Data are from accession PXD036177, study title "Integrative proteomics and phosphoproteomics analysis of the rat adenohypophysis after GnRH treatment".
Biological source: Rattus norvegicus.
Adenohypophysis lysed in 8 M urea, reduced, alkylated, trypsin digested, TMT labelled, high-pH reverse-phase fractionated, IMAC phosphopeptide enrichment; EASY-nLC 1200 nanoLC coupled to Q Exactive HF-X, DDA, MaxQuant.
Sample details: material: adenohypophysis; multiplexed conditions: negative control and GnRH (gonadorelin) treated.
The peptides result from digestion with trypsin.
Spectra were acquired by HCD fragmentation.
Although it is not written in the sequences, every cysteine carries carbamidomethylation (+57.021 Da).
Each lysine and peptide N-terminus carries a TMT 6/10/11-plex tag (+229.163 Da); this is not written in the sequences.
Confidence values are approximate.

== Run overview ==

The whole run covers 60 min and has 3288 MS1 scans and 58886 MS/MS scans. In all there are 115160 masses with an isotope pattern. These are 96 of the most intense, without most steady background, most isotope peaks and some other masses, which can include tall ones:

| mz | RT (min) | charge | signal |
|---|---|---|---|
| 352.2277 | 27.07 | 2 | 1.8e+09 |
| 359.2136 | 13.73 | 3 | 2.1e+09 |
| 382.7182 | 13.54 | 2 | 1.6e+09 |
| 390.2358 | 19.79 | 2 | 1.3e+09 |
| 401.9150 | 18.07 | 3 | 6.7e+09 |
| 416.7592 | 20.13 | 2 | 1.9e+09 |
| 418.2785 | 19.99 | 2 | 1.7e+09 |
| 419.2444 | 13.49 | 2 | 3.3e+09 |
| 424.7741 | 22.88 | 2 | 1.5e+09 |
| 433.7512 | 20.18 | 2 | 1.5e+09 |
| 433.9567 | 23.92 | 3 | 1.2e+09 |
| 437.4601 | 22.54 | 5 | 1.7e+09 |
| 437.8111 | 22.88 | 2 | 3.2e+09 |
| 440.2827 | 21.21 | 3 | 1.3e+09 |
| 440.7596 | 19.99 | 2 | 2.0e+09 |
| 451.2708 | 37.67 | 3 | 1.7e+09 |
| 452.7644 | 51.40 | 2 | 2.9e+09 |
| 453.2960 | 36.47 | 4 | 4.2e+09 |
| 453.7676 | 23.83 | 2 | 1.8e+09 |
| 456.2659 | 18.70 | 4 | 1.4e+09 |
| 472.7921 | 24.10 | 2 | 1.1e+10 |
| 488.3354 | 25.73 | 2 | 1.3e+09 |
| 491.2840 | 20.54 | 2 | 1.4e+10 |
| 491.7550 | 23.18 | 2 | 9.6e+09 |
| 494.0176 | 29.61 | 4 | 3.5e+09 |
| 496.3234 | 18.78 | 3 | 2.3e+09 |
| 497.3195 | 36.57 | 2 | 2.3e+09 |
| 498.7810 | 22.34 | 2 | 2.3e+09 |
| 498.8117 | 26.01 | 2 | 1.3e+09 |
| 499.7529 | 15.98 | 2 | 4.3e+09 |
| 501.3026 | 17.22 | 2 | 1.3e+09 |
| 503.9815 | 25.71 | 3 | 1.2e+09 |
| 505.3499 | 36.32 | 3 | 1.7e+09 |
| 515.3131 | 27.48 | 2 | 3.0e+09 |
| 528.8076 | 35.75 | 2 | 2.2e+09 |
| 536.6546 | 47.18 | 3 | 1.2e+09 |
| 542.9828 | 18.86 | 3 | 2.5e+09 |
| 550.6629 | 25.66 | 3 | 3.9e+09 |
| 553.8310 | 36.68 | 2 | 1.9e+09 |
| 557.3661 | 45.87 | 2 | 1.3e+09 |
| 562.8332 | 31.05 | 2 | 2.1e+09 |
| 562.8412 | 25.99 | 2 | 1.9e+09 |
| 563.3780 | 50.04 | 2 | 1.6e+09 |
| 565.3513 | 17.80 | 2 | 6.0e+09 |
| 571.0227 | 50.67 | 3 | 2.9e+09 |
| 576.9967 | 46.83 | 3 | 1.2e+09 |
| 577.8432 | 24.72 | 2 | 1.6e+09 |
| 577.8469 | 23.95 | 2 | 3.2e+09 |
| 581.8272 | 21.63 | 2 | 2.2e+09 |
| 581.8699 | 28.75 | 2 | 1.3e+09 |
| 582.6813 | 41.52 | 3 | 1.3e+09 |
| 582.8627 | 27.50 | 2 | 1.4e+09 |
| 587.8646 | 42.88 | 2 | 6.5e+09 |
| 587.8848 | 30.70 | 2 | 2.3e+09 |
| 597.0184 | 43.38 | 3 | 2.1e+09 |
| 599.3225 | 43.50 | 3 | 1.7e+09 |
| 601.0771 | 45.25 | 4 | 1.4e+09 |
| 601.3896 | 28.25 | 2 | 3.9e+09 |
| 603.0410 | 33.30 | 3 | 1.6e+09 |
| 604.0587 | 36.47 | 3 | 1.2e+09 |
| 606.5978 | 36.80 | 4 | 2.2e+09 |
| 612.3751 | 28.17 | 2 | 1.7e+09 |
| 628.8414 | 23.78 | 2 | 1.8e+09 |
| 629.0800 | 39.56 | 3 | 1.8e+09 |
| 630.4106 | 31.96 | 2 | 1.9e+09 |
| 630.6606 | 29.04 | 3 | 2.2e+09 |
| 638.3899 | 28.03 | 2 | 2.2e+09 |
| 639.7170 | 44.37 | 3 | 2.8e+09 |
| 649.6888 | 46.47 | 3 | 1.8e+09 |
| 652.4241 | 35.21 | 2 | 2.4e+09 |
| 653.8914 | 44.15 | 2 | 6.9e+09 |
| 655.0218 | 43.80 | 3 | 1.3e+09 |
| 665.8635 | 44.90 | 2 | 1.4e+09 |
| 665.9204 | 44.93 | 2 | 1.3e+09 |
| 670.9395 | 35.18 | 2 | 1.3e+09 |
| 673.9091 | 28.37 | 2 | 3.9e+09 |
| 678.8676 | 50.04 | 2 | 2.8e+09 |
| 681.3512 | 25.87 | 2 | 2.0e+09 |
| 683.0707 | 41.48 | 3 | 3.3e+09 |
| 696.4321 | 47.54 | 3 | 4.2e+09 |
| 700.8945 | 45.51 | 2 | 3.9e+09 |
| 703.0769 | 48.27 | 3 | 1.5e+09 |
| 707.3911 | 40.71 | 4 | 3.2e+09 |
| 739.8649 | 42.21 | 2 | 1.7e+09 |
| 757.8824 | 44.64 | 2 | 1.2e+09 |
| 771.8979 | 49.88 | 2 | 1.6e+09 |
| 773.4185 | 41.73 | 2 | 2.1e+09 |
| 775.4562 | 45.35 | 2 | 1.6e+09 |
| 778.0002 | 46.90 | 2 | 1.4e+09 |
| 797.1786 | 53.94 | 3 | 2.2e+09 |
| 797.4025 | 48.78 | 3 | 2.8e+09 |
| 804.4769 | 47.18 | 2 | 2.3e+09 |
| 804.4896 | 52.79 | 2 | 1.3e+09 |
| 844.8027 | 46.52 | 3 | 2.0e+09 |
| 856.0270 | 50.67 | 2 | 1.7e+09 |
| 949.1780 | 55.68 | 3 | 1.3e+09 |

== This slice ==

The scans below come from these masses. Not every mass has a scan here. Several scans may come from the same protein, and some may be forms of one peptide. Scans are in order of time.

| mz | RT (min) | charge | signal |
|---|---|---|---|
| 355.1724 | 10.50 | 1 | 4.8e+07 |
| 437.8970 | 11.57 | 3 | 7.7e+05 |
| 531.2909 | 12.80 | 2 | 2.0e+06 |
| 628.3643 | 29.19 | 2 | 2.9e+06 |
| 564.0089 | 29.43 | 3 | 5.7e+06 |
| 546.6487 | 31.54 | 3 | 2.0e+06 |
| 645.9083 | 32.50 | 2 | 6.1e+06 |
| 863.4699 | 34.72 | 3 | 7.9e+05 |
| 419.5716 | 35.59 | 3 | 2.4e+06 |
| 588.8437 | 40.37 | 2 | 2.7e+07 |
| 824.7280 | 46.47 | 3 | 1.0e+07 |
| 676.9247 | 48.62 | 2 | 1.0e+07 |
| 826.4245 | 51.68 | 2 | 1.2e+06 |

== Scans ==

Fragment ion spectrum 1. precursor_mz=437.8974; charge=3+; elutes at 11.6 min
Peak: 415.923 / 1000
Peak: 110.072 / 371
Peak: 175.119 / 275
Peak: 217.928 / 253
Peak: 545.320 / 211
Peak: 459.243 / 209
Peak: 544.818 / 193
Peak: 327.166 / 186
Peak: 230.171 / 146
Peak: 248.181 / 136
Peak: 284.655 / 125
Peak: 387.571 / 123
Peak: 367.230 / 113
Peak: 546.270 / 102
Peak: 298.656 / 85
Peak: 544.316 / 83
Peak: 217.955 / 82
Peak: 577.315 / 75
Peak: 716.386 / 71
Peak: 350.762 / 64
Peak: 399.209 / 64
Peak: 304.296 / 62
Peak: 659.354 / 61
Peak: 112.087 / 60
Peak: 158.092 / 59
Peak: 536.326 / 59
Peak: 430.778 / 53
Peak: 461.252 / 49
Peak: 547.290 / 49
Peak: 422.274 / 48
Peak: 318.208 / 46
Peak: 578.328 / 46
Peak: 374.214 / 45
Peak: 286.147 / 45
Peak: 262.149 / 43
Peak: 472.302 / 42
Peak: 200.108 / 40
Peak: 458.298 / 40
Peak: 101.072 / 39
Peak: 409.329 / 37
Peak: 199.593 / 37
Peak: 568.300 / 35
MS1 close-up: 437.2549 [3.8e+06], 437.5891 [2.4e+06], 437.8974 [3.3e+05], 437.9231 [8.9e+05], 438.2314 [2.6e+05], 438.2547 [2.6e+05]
Proposed peptides: {"NDHGIFHSR": "99%"}
Protein: F-BAR and double SH3 domains protein 1 (Fchsd1, A6J3E2)
Fragment ions: 110.072 [immonium H], 112.087 [immonium R-NH3], 158.092 [y1-NH3], 175.119 [y1], 200.108 [y3++], 230.171 [cleaved tag], 262.149 [y2], 298.656 [b3++], 327.166 [b4++], 399.209 [y3], 459.243 [b2], 546.270 [y4], 568.300 [a3], 659.354 [y5], 716.386 [y6]

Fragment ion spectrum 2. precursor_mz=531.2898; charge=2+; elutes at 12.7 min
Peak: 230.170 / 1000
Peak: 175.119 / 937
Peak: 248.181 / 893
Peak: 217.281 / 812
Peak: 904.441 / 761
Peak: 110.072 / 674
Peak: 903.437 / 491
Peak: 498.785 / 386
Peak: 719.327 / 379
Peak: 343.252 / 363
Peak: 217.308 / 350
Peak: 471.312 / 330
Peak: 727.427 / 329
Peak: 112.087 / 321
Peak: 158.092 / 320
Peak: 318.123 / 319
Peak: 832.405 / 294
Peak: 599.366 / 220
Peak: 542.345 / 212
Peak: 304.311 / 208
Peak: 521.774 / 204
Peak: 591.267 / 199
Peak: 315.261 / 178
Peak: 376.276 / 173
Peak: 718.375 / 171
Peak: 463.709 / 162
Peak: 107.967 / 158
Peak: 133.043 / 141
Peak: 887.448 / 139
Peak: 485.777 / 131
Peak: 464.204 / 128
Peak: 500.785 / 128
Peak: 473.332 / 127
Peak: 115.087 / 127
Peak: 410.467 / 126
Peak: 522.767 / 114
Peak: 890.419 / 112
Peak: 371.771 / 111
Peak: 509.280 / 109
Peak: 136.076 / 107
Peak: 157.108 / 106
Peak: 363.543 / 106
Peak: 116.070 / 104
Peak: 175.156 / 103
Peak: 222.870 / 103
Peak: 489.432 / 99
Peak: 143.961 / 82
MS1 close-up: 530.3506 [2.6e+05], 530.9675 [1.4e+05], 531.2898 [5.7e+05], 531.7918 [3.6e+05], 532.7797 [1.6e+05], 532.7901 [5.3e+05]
Proposed peptides: {"LQAGQCR": "90%"}
Protein: A-kinase anchor protein 1, mitochondrial (Akap1, A6HHY7)
Fragment ions: 112.087 [immonium R-NH3], 133.043 [immonium C(cam)], 157.108 [y1-H2O], 158.092 [y1-NH3], 175.119 [y1], 230.170 [cleaved tag], 315.261 [a1], 318.123 [y2-NH3], 343.252 [b1], 471.312 [b2], 522.767 [p-NH3++], 542.345 [b3], 591.267 [y5], 599.366 [b4], 719.327 [y6], 727.427 [b5], 887.448 [b6]

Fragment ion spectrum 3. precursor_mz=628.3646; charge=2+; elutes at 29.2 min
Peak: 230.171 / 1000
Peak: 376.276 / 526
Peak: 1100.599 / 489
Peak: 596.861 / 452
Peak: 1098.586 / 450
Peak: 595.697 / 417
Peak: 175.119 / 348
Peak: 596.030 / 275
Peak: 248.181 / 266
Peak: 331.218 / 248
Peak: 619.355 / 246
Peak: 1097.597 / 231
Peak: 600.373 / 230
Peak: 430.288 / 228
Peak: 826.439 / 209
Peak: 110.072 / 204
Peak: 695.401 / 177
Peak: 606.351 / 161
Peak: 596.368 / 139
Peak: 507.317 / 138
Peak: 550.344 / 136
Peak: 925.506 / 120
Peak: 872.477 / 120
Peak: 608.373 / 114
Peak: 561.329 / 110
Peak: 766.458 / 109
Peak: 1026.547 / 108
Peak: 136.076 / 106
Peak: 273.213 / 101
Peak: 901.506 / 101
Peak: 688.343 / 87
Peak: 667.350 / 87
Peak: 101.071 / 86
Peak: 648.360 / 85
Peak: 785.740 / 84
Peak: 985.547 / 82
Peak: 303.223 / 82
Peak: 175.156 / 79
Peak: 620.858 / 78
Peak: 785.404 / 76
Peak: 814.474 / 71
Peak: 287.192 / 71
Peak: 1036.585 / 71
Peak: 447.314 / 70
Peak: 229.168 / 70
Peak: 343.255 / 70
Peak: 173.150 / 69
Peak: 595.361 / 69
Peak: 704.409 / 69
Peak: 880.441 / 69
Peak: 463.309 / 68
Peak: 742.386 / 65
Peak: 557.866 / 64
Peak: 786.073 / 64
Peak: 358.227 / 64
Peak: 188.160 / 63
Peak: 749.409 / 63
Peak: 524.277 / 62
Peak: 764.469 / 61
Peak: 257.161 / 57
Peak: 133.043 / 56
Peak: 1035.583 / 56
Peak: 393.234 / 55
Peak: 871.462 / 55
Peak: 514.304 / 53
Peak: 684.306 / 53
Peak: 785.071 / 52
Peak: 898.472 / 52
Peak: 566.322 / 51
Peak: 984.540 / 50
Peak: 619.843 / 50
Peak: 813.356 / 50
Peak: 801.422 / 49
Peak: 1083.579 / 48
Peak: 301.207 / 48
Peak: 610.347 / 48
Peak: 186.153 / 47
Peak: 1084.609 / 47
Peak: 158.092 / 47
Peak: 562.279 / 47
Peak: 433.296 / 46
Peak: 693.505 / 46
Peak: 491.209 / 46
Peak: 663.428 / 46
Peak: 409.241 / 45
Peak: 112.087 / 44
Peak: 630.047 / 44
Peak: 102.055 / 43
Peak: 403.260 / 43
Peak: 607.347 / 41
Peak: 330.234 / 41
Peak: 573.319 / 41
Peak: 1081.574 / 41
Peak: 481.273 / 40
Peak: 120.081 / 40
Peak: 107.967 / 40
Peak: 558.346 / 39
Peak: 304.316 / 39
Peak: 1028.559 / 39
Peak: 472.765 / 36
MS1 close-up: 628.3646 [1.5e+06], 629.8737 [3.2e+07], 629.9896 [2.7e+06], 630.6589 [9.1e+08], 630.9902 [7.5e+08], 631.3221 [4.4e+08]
Proposed peptides: {"TVMSTMK": "98%"}
Protein: Xaa-Pro dipeptidase (Pepd, Q5I0D7)
Fragment ions: 230.171 [cleaved tag], 303.223 [a1], 331.218 [b1], 376.276 [y1], 430.288 [b2], 507.317 [y2], 561.329 [b3], 619.355 [p-H2O++], 648.360 [b4], 695.401 [y4], 749.409 [b5], 826.439 [y5], 880.441 [b6], 925.506 [y6]

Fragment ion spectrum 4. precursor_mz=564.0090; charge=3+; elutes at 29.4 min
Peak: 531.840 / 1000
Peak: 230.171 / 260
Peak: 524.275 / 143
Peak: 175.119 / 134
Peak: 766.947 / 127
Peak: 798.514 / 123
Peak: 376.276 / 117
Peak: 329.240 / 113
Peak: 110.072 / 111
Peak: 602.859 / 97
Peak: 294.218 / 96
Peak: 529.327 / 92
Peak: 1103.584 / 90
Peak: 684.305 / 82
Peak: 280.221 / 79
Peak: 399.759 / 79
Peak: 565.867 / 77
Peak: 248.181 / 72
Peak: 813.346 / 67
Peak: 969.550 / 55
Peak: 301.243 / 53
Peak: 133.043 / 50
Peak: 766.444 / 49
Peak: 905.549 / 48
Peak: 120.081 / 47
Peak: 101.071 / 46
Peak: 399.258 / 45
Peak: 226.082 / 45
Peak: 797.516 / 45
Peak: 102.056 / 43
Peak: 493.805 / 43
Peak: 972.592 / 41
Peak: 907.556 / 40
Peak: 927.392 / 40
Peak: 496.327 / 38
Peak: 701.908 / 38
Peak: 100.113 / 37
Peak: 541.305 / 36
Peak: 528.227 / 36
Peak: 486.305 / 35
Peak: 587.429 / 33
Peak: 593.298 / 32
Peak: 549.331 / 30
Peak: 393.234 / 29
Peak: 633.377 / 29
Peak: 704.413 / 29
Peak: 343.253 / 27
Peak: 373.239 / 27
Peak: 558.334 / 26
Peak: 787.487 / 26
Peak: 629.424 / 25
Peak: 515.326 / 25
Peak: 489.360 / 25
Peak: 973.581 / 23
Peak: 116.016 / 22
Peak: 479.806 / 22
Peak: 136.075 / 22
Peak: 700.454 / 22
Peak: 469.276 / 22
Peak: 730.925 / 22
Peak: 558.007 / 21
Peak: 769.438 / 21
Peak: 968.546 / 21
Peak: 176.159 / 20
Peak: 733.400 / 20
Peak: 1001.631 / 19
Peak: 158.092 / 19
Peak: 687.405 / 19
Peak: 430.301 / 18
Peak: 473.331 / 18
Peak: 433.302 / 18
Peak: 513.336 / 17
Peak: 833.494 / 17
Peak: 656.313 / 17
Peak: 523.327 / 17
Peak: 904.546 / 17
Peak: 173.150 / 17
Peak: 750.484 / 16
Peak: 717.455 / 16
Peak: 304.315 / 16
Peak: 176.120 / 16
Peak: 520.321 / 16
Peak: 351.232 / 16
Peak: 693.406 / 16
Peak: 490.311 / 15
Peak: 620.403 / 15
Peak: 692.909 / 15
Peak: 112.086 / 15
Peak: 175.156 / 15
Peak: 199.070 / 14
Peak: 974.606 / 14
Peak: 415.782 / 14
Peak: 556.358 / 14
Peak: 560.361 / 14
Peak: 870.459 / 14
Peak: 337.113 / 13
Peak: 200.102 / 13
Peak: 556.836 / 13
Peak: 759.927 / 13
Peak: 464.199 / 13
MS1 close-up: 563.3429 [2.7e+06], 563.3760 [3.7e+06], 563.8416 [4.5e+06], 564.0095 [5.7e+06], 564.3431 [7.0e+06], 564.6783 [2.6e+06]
Proposed peptides: {"KPSSQAFPTIR": "99%"}
Protein: Protein piccolo (Pclo, Q9JKS6)
Fragment ions: 101.071 [immonium Q], 112.086 [immonium R-NH3], 120.081 [immonium F], 158.092 [y1-NH3], 175.119 [y1], 176.120 [y1 isotope], 230.171 [cleaved tag], 294.218 [b1++], 469.276 [y4-NH3], 486.305 [y4], 493.805 [b5++], 520.321 [b6-H2O++], 529.327 [b6++], 558.007 [p-H2O+++], 558.334 [p-NH3+++], 587.429 [b1], 602.859 [b7++], 633.377 [y5], 692.909 [b9-H2O++], 693.406 [b9-H2O++ isotope], 701.908 [b9++], 704.413 [y6], 1103.584 [y10]

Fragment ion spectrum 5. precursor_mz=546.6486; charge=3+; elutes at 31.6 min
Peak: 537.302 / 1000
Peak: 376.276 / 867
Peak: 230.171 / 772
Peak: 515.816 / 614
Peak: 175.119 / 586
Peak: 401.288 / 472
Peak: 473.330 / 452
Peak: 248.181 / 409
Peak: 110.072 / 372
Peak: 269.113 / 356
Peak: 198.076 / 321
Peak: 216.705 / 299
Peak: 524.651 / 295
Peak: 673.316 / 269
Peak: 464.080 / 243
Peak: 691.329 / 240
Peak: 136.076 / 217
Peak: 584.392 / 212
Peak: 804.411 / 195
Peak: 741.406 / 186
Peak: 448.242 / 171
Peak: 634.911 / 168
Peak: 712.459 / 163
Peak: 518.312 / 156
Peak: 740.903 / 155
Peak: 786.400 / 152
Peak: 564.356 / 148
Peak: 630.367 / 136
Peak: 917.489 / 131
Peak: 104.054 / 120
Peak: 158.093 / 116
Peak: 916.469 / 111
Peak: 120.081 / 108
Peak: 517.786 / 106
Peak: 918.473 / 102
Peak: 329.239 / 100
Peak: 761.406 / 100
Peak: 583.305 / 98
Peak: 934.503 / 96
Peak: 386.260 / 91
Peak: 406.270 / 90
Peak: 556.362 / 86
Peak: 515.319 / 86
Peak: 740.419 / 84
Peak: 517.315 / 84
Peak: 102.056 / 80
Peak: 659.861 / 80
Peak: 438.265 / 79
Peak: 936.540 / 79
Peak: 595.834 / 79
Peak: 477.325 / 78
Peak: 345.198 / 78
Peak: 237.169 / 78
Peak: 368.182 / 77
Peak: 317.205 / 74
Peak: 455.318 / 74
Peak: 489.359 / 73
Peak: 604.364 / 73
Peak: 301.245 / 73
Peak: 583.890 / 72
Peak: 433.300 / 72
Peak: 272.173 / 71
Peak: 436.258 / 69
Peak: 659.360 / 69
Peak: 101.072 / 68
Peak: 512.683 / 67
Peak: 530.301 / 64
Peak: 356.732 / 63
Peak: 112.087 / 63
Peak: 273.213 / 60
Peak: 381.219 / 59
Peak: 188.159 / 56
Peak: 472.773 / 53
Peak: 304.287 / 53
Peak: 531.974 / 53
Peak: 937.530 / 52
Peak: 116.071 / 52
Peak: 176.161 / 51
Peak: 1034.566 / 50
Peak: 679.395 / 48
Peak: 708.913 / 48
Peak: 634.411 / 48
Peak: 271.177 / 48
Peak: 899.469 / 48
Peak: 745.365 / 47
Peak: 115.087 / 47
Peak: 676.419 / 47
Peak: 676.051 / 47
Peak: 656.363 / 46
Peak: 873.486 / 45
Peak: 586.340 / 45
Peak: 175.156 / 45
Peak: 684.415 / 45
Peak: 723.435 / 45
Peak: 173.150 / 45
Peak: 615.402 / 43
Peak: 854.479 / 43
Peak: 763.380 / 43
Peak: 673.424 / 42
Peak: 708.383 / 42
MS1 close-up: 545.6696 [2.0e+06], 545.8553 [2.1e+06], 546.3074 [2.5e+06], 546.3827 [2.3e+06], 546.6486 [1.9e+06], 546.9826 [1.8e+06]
Proposed peptides: {"GRPVTMYMPK": "90%"}
Protein: Echinoderm microtubule-associated protein-like 1 (Eml1, Q4V8C3)
Fragment ions: 104.054 [immonium M], 112.087 [immonium R-NH3], 136.076 [immonium Y], 230.171 [cleaved tag], 237.169 [y2++], 376.276 [y1], 436.258 [b6++], 455.318 [y2-H2O], 473.330 [y2], 517.786 [b7++], 583.305 [b8++], 604.364 [y3], 723.435 [b5-NH3], 854.479 [b6-NH3], 1034.566 [b7]

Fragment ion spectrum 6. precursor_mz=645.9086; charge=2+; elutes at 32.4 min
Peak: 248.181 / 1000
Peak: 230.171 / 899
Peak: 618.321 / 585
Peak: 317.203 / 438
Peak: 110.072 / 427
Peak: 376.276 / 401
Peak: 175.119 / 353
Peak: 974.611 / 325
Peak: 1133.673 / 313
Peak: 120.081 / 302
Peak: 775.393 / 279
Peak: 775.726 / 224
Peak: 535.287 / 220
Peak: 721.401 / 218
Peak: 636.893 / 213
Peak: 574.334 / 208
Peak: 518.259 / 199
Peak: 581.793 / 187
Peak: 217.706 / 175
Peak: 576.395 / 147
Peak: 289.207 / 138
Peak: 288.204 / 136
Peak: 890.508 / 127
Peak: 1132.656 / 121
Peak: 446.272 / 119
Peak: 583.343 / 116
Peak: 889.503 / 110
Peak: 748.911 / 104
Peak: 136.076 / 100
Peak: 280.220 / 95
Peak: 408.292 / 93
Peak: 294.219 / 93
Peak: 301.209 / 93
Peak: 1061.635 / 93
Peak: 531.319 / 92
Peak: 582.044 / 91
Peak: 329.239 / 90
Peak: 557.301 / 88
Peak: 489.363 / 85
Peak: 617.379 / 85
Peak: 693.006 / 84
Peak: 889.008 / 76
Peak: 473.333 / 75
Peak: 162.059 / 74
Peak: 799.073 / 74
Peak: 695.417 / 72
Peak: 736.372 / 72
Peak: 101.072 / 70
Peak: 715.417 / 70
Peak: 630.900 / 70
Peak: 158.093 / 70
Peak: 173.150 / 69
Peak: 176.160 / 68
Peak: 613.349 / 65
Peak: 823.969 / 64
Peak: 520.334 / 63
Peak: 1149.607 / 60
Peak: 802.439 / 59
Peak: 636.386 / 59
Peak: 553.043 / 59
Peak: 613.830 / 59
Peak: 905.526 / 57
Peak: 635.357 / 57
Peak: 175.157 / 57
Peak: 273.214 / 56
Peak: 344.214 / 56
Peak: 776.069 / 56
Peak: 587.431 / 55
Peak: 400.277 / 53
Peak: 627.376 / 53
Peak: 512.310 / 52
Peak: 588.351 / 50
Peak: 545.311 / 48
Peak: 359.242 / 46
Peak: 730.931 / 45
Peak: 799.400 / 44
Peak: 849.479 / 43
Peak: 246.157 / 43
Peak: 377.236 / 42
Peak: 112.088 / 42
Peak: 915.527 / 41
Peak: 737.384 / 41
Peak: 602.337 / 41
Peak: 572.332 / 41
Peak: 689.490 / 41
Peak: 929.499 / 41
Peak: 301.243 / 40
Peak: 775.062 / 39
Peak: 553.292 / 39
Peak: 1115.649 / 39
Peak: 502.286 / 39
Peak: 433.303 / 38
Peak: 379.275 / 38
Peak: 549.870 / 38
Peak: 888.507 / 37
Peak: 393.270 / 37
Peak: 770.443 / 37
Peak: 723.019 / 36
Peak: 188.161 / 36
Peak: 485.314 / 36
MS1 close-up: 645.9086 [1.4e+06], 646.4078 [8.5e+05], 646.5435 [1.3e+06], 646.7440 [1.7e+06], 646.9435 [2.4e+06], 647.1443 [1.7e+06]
Proposed peptides: {"SPSTISLK": "95%"}
Protein: Protein piccolo (Pclo, Q9JKS6)
Fragment ions: 230.171 [cleaved tag], 289.207 [a1], 317.203 [b1], 376.276 [y1], 489.363 [y2], 576.395 [y3], 602.337 [b4], 636.893 [p-H2O++], 715.417 [b5], 802.439 [b6], 915.527 [b7], 974.611 [y7]

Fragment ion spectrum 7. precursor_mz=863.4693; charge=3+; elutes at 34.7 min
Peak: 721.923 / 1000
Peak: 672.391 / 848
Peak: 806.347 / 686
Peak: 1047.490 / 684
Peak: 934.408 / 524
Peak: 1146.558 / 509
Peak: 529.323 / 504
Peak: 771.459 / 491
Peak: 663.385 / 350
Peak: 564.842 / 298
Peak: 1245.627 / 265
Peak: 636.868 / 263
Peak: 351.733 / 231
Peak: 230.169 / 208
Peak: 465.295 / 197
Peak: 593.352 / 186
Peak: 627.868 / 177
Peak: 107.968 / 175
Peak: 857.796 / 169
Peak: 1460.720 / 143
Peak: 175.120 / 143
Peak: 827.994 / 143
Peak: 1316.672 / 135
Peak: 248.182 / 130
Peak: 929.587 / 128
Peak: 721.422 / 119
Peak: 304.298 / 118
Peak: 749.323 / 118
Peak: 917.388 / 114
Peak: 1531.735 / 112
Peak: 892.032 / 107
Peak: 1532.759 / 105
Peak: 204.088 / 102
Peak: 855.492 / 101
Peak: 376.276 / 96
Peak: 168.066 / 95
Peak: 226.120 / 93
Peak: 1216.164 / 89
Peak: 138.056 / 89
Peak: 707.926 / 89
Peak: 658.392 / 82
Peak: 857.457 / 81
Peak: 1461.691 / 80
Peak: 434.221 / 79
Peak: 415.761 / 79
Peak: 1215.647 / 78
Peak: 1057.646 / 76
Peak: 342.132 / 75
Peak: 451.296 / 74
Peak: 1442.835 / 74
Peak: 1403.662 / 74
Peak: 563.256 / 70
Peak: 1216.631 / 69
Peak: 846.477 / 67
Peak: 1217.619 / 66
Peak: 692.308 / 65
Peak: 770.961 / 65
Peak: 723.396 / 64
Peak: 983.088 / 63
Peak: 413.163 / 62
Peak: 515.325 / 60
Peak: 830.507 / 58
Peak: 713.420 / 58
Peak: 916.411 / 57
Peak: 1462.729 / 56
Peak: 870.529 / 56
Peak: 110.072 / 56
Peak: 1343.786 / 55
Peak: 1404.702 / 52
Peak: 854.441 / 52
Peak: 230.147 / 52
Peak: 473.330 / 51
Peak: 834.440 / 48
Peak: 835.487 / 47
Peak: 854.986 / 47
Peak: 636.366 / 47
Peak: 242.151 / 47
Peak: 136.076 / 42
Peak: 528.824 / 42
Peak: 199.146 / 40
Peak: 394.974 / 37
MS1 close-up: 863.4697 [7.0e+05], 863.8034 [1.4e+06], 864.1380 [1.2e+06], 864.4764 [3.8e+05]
Proposed peptides: {"KN(+0.98)GAVQAGSAVVLQGGEEMQR": "99%"}
Protein: Xaa-Pro dipeptidase (Pepd, Q5I0D7)
Fragment ions: 175.120 [y1], 199.146 [int VV], 230.169 [cleaved tag], 242.151 [int LQ], 351.733 [b2++], 415.761 [b4++], 434.221 [y3], 465.295 [b5++], 529.323 [b6++], 563.256 [y4], 564.842 [b7++], 593.352 [b8++], 627.868 [b9-H2O++], 636.868 [b9++], 663.385 [b10-H2O++], 672.391 [b10++], 692.308 [y5], 713.420 [b11-NH3++], 721.923 [b11++], 749.323 [y6], 771.459 [b12++], 806.347 [y7], 827.994 [b13++], 830.507 [b4], 857.457 [p-H2O+++], 857.796 [p-NH3+++], 892.032 [b14++], 916.411 [y8-H2O], 917.388 [y8-NH3], 929.587 [b5], 934.408 [y8], 1047.490 [y9], 1057.646 [b6], 1146.558 [y10], 1245.627 [y11], 1316.672 [y12], 1343.786 [b10], 1442.835 [b11], 1460.720 [y14], 1531.735 [y15]

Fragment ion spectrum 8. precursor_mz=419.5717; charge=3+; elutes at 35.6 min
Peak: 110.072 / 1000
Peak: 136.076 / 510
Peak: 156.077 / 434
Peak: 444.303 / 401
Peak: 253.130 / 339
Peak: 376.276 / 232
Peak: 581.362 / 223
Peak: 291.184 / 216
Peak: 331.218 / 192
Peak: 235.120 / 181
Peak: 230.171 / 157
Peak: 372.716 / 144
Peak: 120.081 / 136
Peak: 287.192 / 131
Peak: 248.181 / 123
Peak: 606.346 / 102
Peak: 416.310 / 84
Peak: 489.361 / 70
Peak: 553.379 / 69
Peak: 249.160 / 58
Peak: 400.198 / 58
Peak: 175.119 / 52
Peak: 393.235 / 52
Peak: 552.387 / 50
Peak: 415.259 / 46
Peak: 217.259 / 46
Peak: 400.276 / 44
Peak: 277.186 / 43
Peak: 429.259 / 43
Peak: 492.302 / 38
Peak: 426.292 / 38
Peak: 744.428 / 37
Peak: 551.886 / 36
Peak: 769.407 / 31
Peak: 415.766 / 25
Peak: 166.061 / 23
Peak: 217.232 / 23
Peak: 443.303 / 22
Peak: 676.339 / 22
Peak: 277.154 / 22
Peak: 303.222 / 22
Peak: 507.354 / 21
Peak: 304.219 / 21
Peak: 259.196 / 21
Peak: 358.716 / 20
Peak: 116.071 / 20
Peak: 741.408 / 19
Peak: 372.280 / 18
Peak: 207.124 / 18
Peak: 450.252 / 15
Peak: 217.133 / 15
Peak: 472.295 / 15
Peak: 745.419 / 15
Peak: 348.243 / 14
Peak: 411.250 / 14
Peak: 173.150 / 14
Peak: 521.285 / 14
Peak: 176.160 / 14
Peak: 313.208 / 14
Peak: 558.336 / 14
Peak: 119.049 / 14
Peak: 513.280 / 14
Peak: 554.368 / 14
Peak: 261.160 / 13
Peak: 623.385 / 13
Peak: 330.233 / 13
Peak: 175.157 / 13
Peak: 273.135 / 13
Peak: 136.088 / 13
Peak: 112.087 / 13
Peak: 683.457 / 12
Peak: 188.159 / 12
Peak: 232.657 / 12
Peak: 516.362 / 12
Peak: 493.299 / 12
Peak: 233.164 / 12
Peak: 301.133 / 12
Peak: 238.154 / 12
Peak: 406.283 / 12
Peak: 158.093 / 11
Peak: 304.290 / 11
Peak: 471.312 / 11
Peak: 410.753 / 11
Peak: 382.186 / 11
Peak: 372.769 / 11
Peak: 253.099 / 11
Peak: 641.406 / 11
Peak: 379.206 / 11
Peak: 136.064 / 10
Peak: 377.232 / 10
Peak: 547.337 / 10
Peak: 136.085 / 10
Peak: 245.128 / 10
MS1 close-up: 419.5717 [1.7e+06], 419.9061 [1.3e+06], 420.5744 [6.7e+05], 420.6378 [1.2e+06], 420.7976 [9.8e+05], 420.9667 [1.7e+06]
Proposed peptides: {"TIHYIFPH": "99%"}
Protein: Protein piccolo (Pclo, Q9JKS6)
Fragment ions: 110.072 [immonium H], 120.081 [immonium F], 136.076 [immonium Y], 156.077 [y1], 217.133 [int FP-CO], 230.171 [cleaved tag], 233.164 [int IF-CO], 235.120 [y2-H2O], 245.128 [int FP], 249.160 [int YI-CO], 253.130 [y2], 261.160 [int IF], 277.154 [int YI], 291.184 [b3++], 303.222 [a1], 331.218 [b1], 372.716 [b4++], 382.186 [y3-H2O], 400.198 [y3], 416.310 [a2], 426.292 [b2-H2O], 429.259 [b5++], 444.303 [b2], 513.280 [y4], 581.362 [b3], 676.339 [y5], 744.428 [b4]

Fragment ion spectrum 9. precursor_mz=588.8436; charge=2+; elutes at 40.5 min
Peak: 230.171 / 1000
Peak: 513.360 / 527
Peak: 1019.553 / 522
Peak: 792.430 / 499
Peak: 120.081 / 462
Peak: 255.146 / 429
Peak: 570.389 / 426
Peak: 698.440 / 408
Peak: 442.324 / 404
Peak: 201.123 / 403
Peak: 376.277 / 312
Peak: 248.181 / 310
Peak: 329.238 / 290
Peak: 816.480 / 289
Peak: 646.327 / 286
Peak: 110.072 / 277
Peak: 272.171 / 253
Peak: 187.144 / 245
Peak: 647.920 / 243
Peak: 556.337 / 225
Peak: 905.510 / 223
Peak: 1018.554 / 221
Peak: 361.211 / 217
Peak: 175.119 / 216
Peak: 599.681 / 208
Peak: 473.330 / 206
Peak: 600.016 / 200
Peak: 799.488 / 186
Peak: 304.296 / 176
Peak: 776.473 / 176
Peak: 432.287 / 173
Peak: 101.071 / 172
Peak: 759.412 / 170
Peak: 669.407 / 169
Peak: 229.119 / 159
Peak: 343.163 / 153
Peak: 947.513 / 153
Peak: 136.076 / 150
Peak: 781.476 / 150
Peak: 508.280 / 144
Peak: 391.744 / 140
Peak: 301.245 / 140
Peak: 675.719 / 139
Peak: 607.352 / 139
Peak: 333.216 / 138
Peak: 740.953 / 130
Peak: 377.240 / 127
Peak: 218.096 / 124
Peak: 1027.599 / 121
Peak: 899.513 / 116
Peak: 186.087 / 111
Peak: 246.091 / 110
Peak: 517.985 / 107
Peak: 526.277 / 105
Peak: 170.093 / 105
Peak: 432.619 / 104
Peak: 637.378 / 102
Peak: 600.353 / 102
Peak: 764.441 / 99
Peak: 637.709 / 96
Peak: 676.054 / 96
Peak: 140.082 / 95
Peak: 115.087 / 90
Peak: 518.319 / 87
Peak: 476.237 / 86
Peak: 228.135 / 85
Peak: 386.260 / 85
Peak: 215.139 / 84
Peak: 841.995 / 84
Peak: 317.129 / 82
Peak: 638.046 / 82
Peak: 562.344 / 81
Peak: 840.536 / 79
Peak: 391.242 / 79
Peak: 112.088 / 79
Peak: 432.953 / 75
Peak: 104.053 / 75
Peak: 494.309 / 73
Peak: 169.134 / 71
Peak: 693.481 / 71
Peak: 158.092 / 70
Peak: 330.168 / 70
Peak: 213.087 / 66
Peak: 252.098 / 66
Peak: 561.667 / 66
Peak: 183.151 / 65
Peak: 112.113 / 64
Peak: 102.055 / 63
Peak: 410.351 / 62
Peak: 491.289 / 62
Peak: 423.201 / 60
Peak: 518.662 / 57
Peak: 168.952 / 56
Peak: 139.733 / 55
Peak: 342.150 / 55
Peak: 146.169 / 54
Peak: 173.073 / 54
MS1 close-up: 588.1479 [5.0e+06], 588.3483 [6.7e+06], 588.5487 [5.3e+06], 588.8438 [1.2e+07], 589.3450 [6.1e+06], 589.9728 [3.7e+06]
Proposed peptides: {"MFVGQIPR": "99%"}
Protein: CUGBP, Elav-like family member 2 (Celf2, Z4YNP1)
Fragment ions: 101.071 [immonium Q], 104.053 [immonium M], 112.088 [immonium R-NH3], 120.081 [immonium F], 158.092 [y1-NH3], 175.119 [y1], 230.171 [cleaved tag], 255.146 [y2-NH3], 272.171 [y2], 333.216 [a1], 361.211 [b1], 508.280 [b2], 607.352 [b3], 669.407 [y6], 792.430 [b5], 816.480 [y7], 905.510 [b6]

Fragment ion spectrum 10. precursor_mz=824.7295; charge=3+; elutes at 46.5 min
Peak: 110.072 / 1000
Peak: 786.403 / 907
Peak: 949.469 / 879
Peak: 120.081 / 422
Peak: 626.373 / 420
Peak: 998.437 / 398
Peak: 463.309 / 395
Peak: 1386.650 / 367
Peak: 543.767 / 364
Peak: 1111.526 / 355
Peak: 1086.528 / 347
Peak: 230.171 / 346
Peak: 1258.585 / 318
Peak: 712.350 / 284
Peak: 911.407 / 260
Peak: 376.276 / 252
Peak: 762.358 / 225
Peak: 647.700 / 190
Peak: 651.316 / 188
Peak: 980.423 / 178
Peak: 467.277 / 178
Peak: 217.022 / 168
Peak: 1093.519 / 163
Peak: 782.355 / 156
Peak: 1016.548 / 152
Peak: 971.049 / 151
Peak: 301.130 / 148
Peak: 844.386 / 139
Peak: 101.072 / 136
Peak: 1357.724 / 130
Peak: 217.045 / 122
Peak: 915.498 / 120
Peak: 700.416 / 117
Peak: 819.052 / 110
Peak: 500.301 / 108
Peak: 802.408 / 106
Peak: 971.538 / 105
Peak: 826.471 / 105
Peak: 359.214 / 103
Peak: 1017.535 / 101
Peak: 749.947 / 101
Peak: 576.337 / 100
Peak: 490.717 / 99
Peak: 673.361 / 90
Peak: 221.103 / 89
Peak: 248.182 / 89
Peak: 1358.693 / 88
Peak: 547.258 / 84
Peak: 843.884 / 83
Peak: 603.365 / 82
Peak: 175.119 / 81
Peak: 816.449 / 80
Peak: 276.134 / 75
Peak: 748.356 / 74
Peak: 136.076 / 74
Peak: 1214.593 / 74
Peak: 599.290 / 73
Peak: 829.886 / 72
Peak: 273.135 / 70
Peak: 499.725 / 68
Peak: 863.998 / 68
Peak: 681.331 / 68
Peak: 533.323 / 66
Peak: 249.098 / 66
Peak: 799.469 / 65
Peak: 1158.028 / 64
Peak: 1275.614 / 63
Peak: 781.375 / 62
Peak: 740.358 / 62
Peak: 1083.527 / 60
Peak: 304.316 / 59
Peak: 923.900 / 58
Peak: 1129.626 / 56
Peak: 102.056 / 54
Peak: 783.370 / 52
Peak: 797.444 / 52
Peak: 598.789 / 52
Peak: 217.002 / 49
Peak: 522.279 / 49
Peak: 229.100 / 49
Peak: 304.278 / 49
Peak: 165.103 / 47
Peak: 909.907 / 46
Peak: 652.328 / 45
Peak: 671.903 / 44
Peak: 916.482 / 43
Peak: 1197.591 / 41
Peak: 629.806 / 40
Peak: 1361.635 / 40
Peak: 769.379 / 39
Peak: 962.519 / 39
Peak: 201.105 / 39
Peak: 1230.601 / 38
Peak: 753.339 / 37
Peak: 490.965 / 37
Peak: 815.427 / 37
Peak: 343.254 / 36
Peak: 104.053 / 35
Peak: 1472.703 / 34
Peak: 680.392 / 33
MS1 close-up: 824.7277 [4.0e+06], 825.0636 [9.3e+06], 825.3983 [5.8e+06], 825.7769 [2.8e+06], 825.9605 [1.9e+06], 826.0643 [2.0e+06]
Proposed peptides: {"EYEMESLFQHYCYSK": "99%"}
Protein: Xaa-Pro dipeptidase (Pepd, Q5I0D7)
Fragment ions: 101.072 [immonium Q], 102.056 [immonium E], 104.053 [immonium M], 110.072 [immonium H], 120.081 [immonium F], 136.076 [immonium Y], 230.171 [cleaved tag], 273.135 [int HY-CO], 276.134 [int FQ], 301.130 [int HY], 359.214 [b1], 376.276 [y1], 463.309 [y2], 522.279 [b2], 543.767 [y6++], 598.789 [y7-H2O++], 599.290 [y7-NH3++], 626.373 [y3], 651.316 [b3], 681.331 [y8++], 762.358 [b10++], 769.379 [y4-NH3], 782.355 [b4], 786.403 [y4], 819.052 [p-NH3+++], 843.884 [b11++], 844.386 [b11++ isotope], 911.407 [b5], 923.900 [b12++], 949.469 [y5], 980.423 [b6-H2O], 998.437 [b6], 1083.527 [a7], 1086.528 [y6], 1093.519 [b7-H2O], 1111.526 [b7], 1214.593 [y7], 1230.601 [a8], 1258.585 [b8], 1386.650 [b9]

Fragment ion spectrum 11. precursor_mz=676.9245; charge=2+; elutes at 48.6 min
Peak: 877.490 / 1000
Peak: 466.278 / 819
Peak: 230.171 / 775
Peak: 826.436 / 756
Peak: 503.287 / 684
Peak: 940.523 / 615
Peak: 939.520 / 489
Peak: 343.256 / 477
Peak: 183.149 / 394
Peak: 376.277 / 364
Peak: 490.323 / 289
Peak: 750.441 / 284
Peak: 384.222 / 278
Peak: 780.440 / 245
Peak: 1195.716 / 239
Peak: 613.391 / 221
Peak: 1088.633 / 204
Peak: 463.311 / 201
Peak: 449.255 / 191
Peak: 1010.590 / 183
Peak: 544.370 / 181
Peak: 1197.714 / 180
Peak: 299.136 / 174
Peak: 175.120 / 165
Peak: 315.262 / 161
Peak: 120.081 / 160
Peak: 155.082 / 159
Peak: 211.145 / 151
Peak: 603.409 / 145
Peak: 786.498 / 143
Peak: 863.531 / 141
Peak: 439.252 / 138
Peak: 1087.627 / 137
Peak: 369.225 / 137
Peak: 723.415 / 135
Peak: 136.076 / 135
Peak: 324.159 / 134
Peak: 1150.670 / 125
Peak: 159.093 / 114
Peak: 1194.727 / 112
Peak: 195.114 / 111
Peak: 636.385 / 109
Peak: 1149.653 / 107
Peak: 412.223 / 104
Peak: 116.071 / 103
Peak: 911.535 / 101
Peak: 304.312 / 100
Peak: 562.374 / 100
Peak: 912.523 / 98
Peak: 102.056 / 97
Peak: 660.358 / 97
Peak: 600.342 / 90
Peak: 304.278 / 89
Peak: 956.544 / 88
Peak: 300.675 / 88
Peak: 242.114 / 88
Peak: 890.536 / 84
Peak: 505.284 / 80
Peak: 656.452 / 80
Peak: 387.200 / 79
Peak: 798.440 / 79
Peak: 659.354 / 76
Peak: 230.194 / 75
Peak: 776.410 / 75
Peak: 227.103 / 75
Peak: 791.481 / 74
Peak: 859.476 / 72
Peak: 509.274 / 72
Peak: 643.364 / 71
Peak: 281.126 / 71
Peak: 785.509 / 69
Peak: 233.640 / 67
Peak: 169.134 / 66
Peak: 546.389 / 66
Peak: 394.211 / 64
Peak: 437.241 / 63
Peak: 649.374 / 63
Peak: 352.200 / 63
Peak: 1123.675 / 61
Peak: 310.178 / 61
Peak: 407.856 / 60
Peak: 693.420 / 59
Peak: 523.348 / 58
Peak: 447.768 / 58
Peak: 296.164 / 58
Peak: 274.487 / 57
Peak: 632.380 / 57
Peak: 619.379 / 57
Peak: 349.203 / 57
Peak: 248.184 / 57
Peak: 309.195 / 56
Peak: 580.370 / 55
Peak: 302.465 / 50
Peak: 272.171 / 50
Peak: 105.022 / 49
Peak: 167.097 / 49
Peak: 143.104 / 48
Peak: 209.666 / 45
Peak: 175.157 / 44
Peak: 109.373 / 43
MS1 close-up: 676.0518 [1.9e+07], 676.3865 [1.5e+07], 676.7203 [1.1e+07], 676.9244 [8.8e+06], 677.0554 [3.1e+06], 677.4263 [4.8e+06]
Proposed peptides: {"LFIGMVSK": "99%"}
Protein: CUGBP, Elav-like family member 2 (Celf2, Z4YNP1)
Fragment ions: 120.081 [immonium F], 230.171 [cleaved tag], 315.262 [a1], 343.256 [b1], 376.277 [y1], 463.311 [y2], 490.323 [b2], 544.370 [y3-H2O], 562.374 [y3], 603.409 [b3], 693.420 [y4], 750.441 [y5], 791.481 [b5], 863.531 [y6], 890.536 [b6], 1010.590 [y7]

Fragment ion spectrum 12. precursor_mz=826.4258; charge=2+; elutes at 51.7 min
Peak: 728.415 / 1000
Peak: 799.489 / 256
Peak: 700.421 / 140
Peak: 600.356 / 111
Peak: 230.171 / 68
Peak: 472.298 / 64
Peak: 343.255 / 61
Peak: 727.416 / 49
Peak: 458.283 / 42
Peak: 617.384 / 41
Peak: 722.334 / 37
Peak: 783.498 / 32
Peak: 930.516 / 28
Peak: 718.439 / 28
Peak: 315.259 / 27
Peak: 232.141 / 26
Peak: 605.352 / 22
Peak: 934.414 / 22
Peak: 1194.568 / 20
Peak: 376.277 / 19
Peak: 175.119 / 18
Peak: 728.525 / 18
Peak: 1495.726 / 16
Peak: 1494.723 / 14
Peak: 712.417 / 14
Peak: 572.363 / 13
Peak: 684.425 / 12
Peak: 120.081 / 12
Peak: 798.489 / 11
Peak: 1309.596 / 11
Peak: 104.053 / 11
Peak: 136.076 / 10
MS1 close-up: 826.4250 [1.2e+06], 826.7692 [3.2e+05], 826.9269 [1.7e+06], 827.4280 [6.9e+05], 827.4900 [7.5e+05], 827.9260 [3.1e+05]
Proposed peptides: {"LDFLPDMMVEGR": "99%"}
Protein: CUGBP, Elav-like family member 2 (Celf2, Z4YNP1)
Fragment ions: 104.053 [immonium M], 120.081 [immonium F], 175.119 [y1], 230.171 [cleaved tag], 232.141 [y2], 315.259 [a1], 343.255 [b1], 458.283 [b2], 605.352 [b3], 700.421 [b4-H2O], 718.439 [b4], 722.334 [y6], 930.516 [b6], 934.414 [y8], 1194.568 [y10], 1309.596 [y11]

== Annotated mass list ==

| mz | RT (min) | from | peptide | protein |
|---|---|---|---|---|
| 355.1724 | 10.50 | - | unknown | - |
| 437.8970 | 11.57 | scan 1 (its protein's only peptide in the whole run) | NDHGIFHSR | Fchsd1 (rests on one peptide) |
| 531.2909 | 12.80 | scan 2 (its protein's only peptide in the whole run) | LQAGQCR | Akap1 (rests on one peptide) |
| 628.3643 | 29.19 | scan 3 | TVMSTMK | Pepd |
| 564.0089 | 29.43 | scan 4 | KPSSQAFPTIR | Pclo |
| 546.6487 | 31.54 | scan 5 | GRPVTMYMPK | Eml1 |
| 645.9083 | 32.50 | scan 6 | SPSTISLK | Pclo |
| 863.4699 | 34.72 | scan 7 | KN(+0.98)GAVQAGSAVVLQGGEEMQR | Pepd |
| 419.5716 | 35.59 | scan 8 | TIHYIFPH | Pclo |
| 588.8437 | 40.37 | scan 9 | MFVGQIPR | Celf2 |
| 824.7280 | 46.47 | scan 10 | EYEMESLFQHYCYSK | Pepd |
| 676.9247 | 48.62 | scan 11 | LFIGMVSK | Celf2 |
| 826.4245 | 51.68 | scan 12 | LDFLPDMMVEGR | Celf2 |

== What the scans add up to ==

- Scans 3, 7 and 10: 3 peptides of Xaa-Pro dipeptidase (Pepd, Q5I0D7). These scans cover residues 36-56, 219-233 and 315-321 of its 492 residues.
- Scans 4, 6 and 8: 3 peptides of Protein piccolo (Pclo, Q9JKS6). These scans cover residues 125-132, 2782-2792 and 4433-4440 of its 5085 residues.
- Scans 9, 11 and 12: 3 peptides of CUGBP, Elav-like family member 2 (Celf2, Z4YNP1). These scans cover residues 7-18, 70-77 and 162-169 of its 542 residues.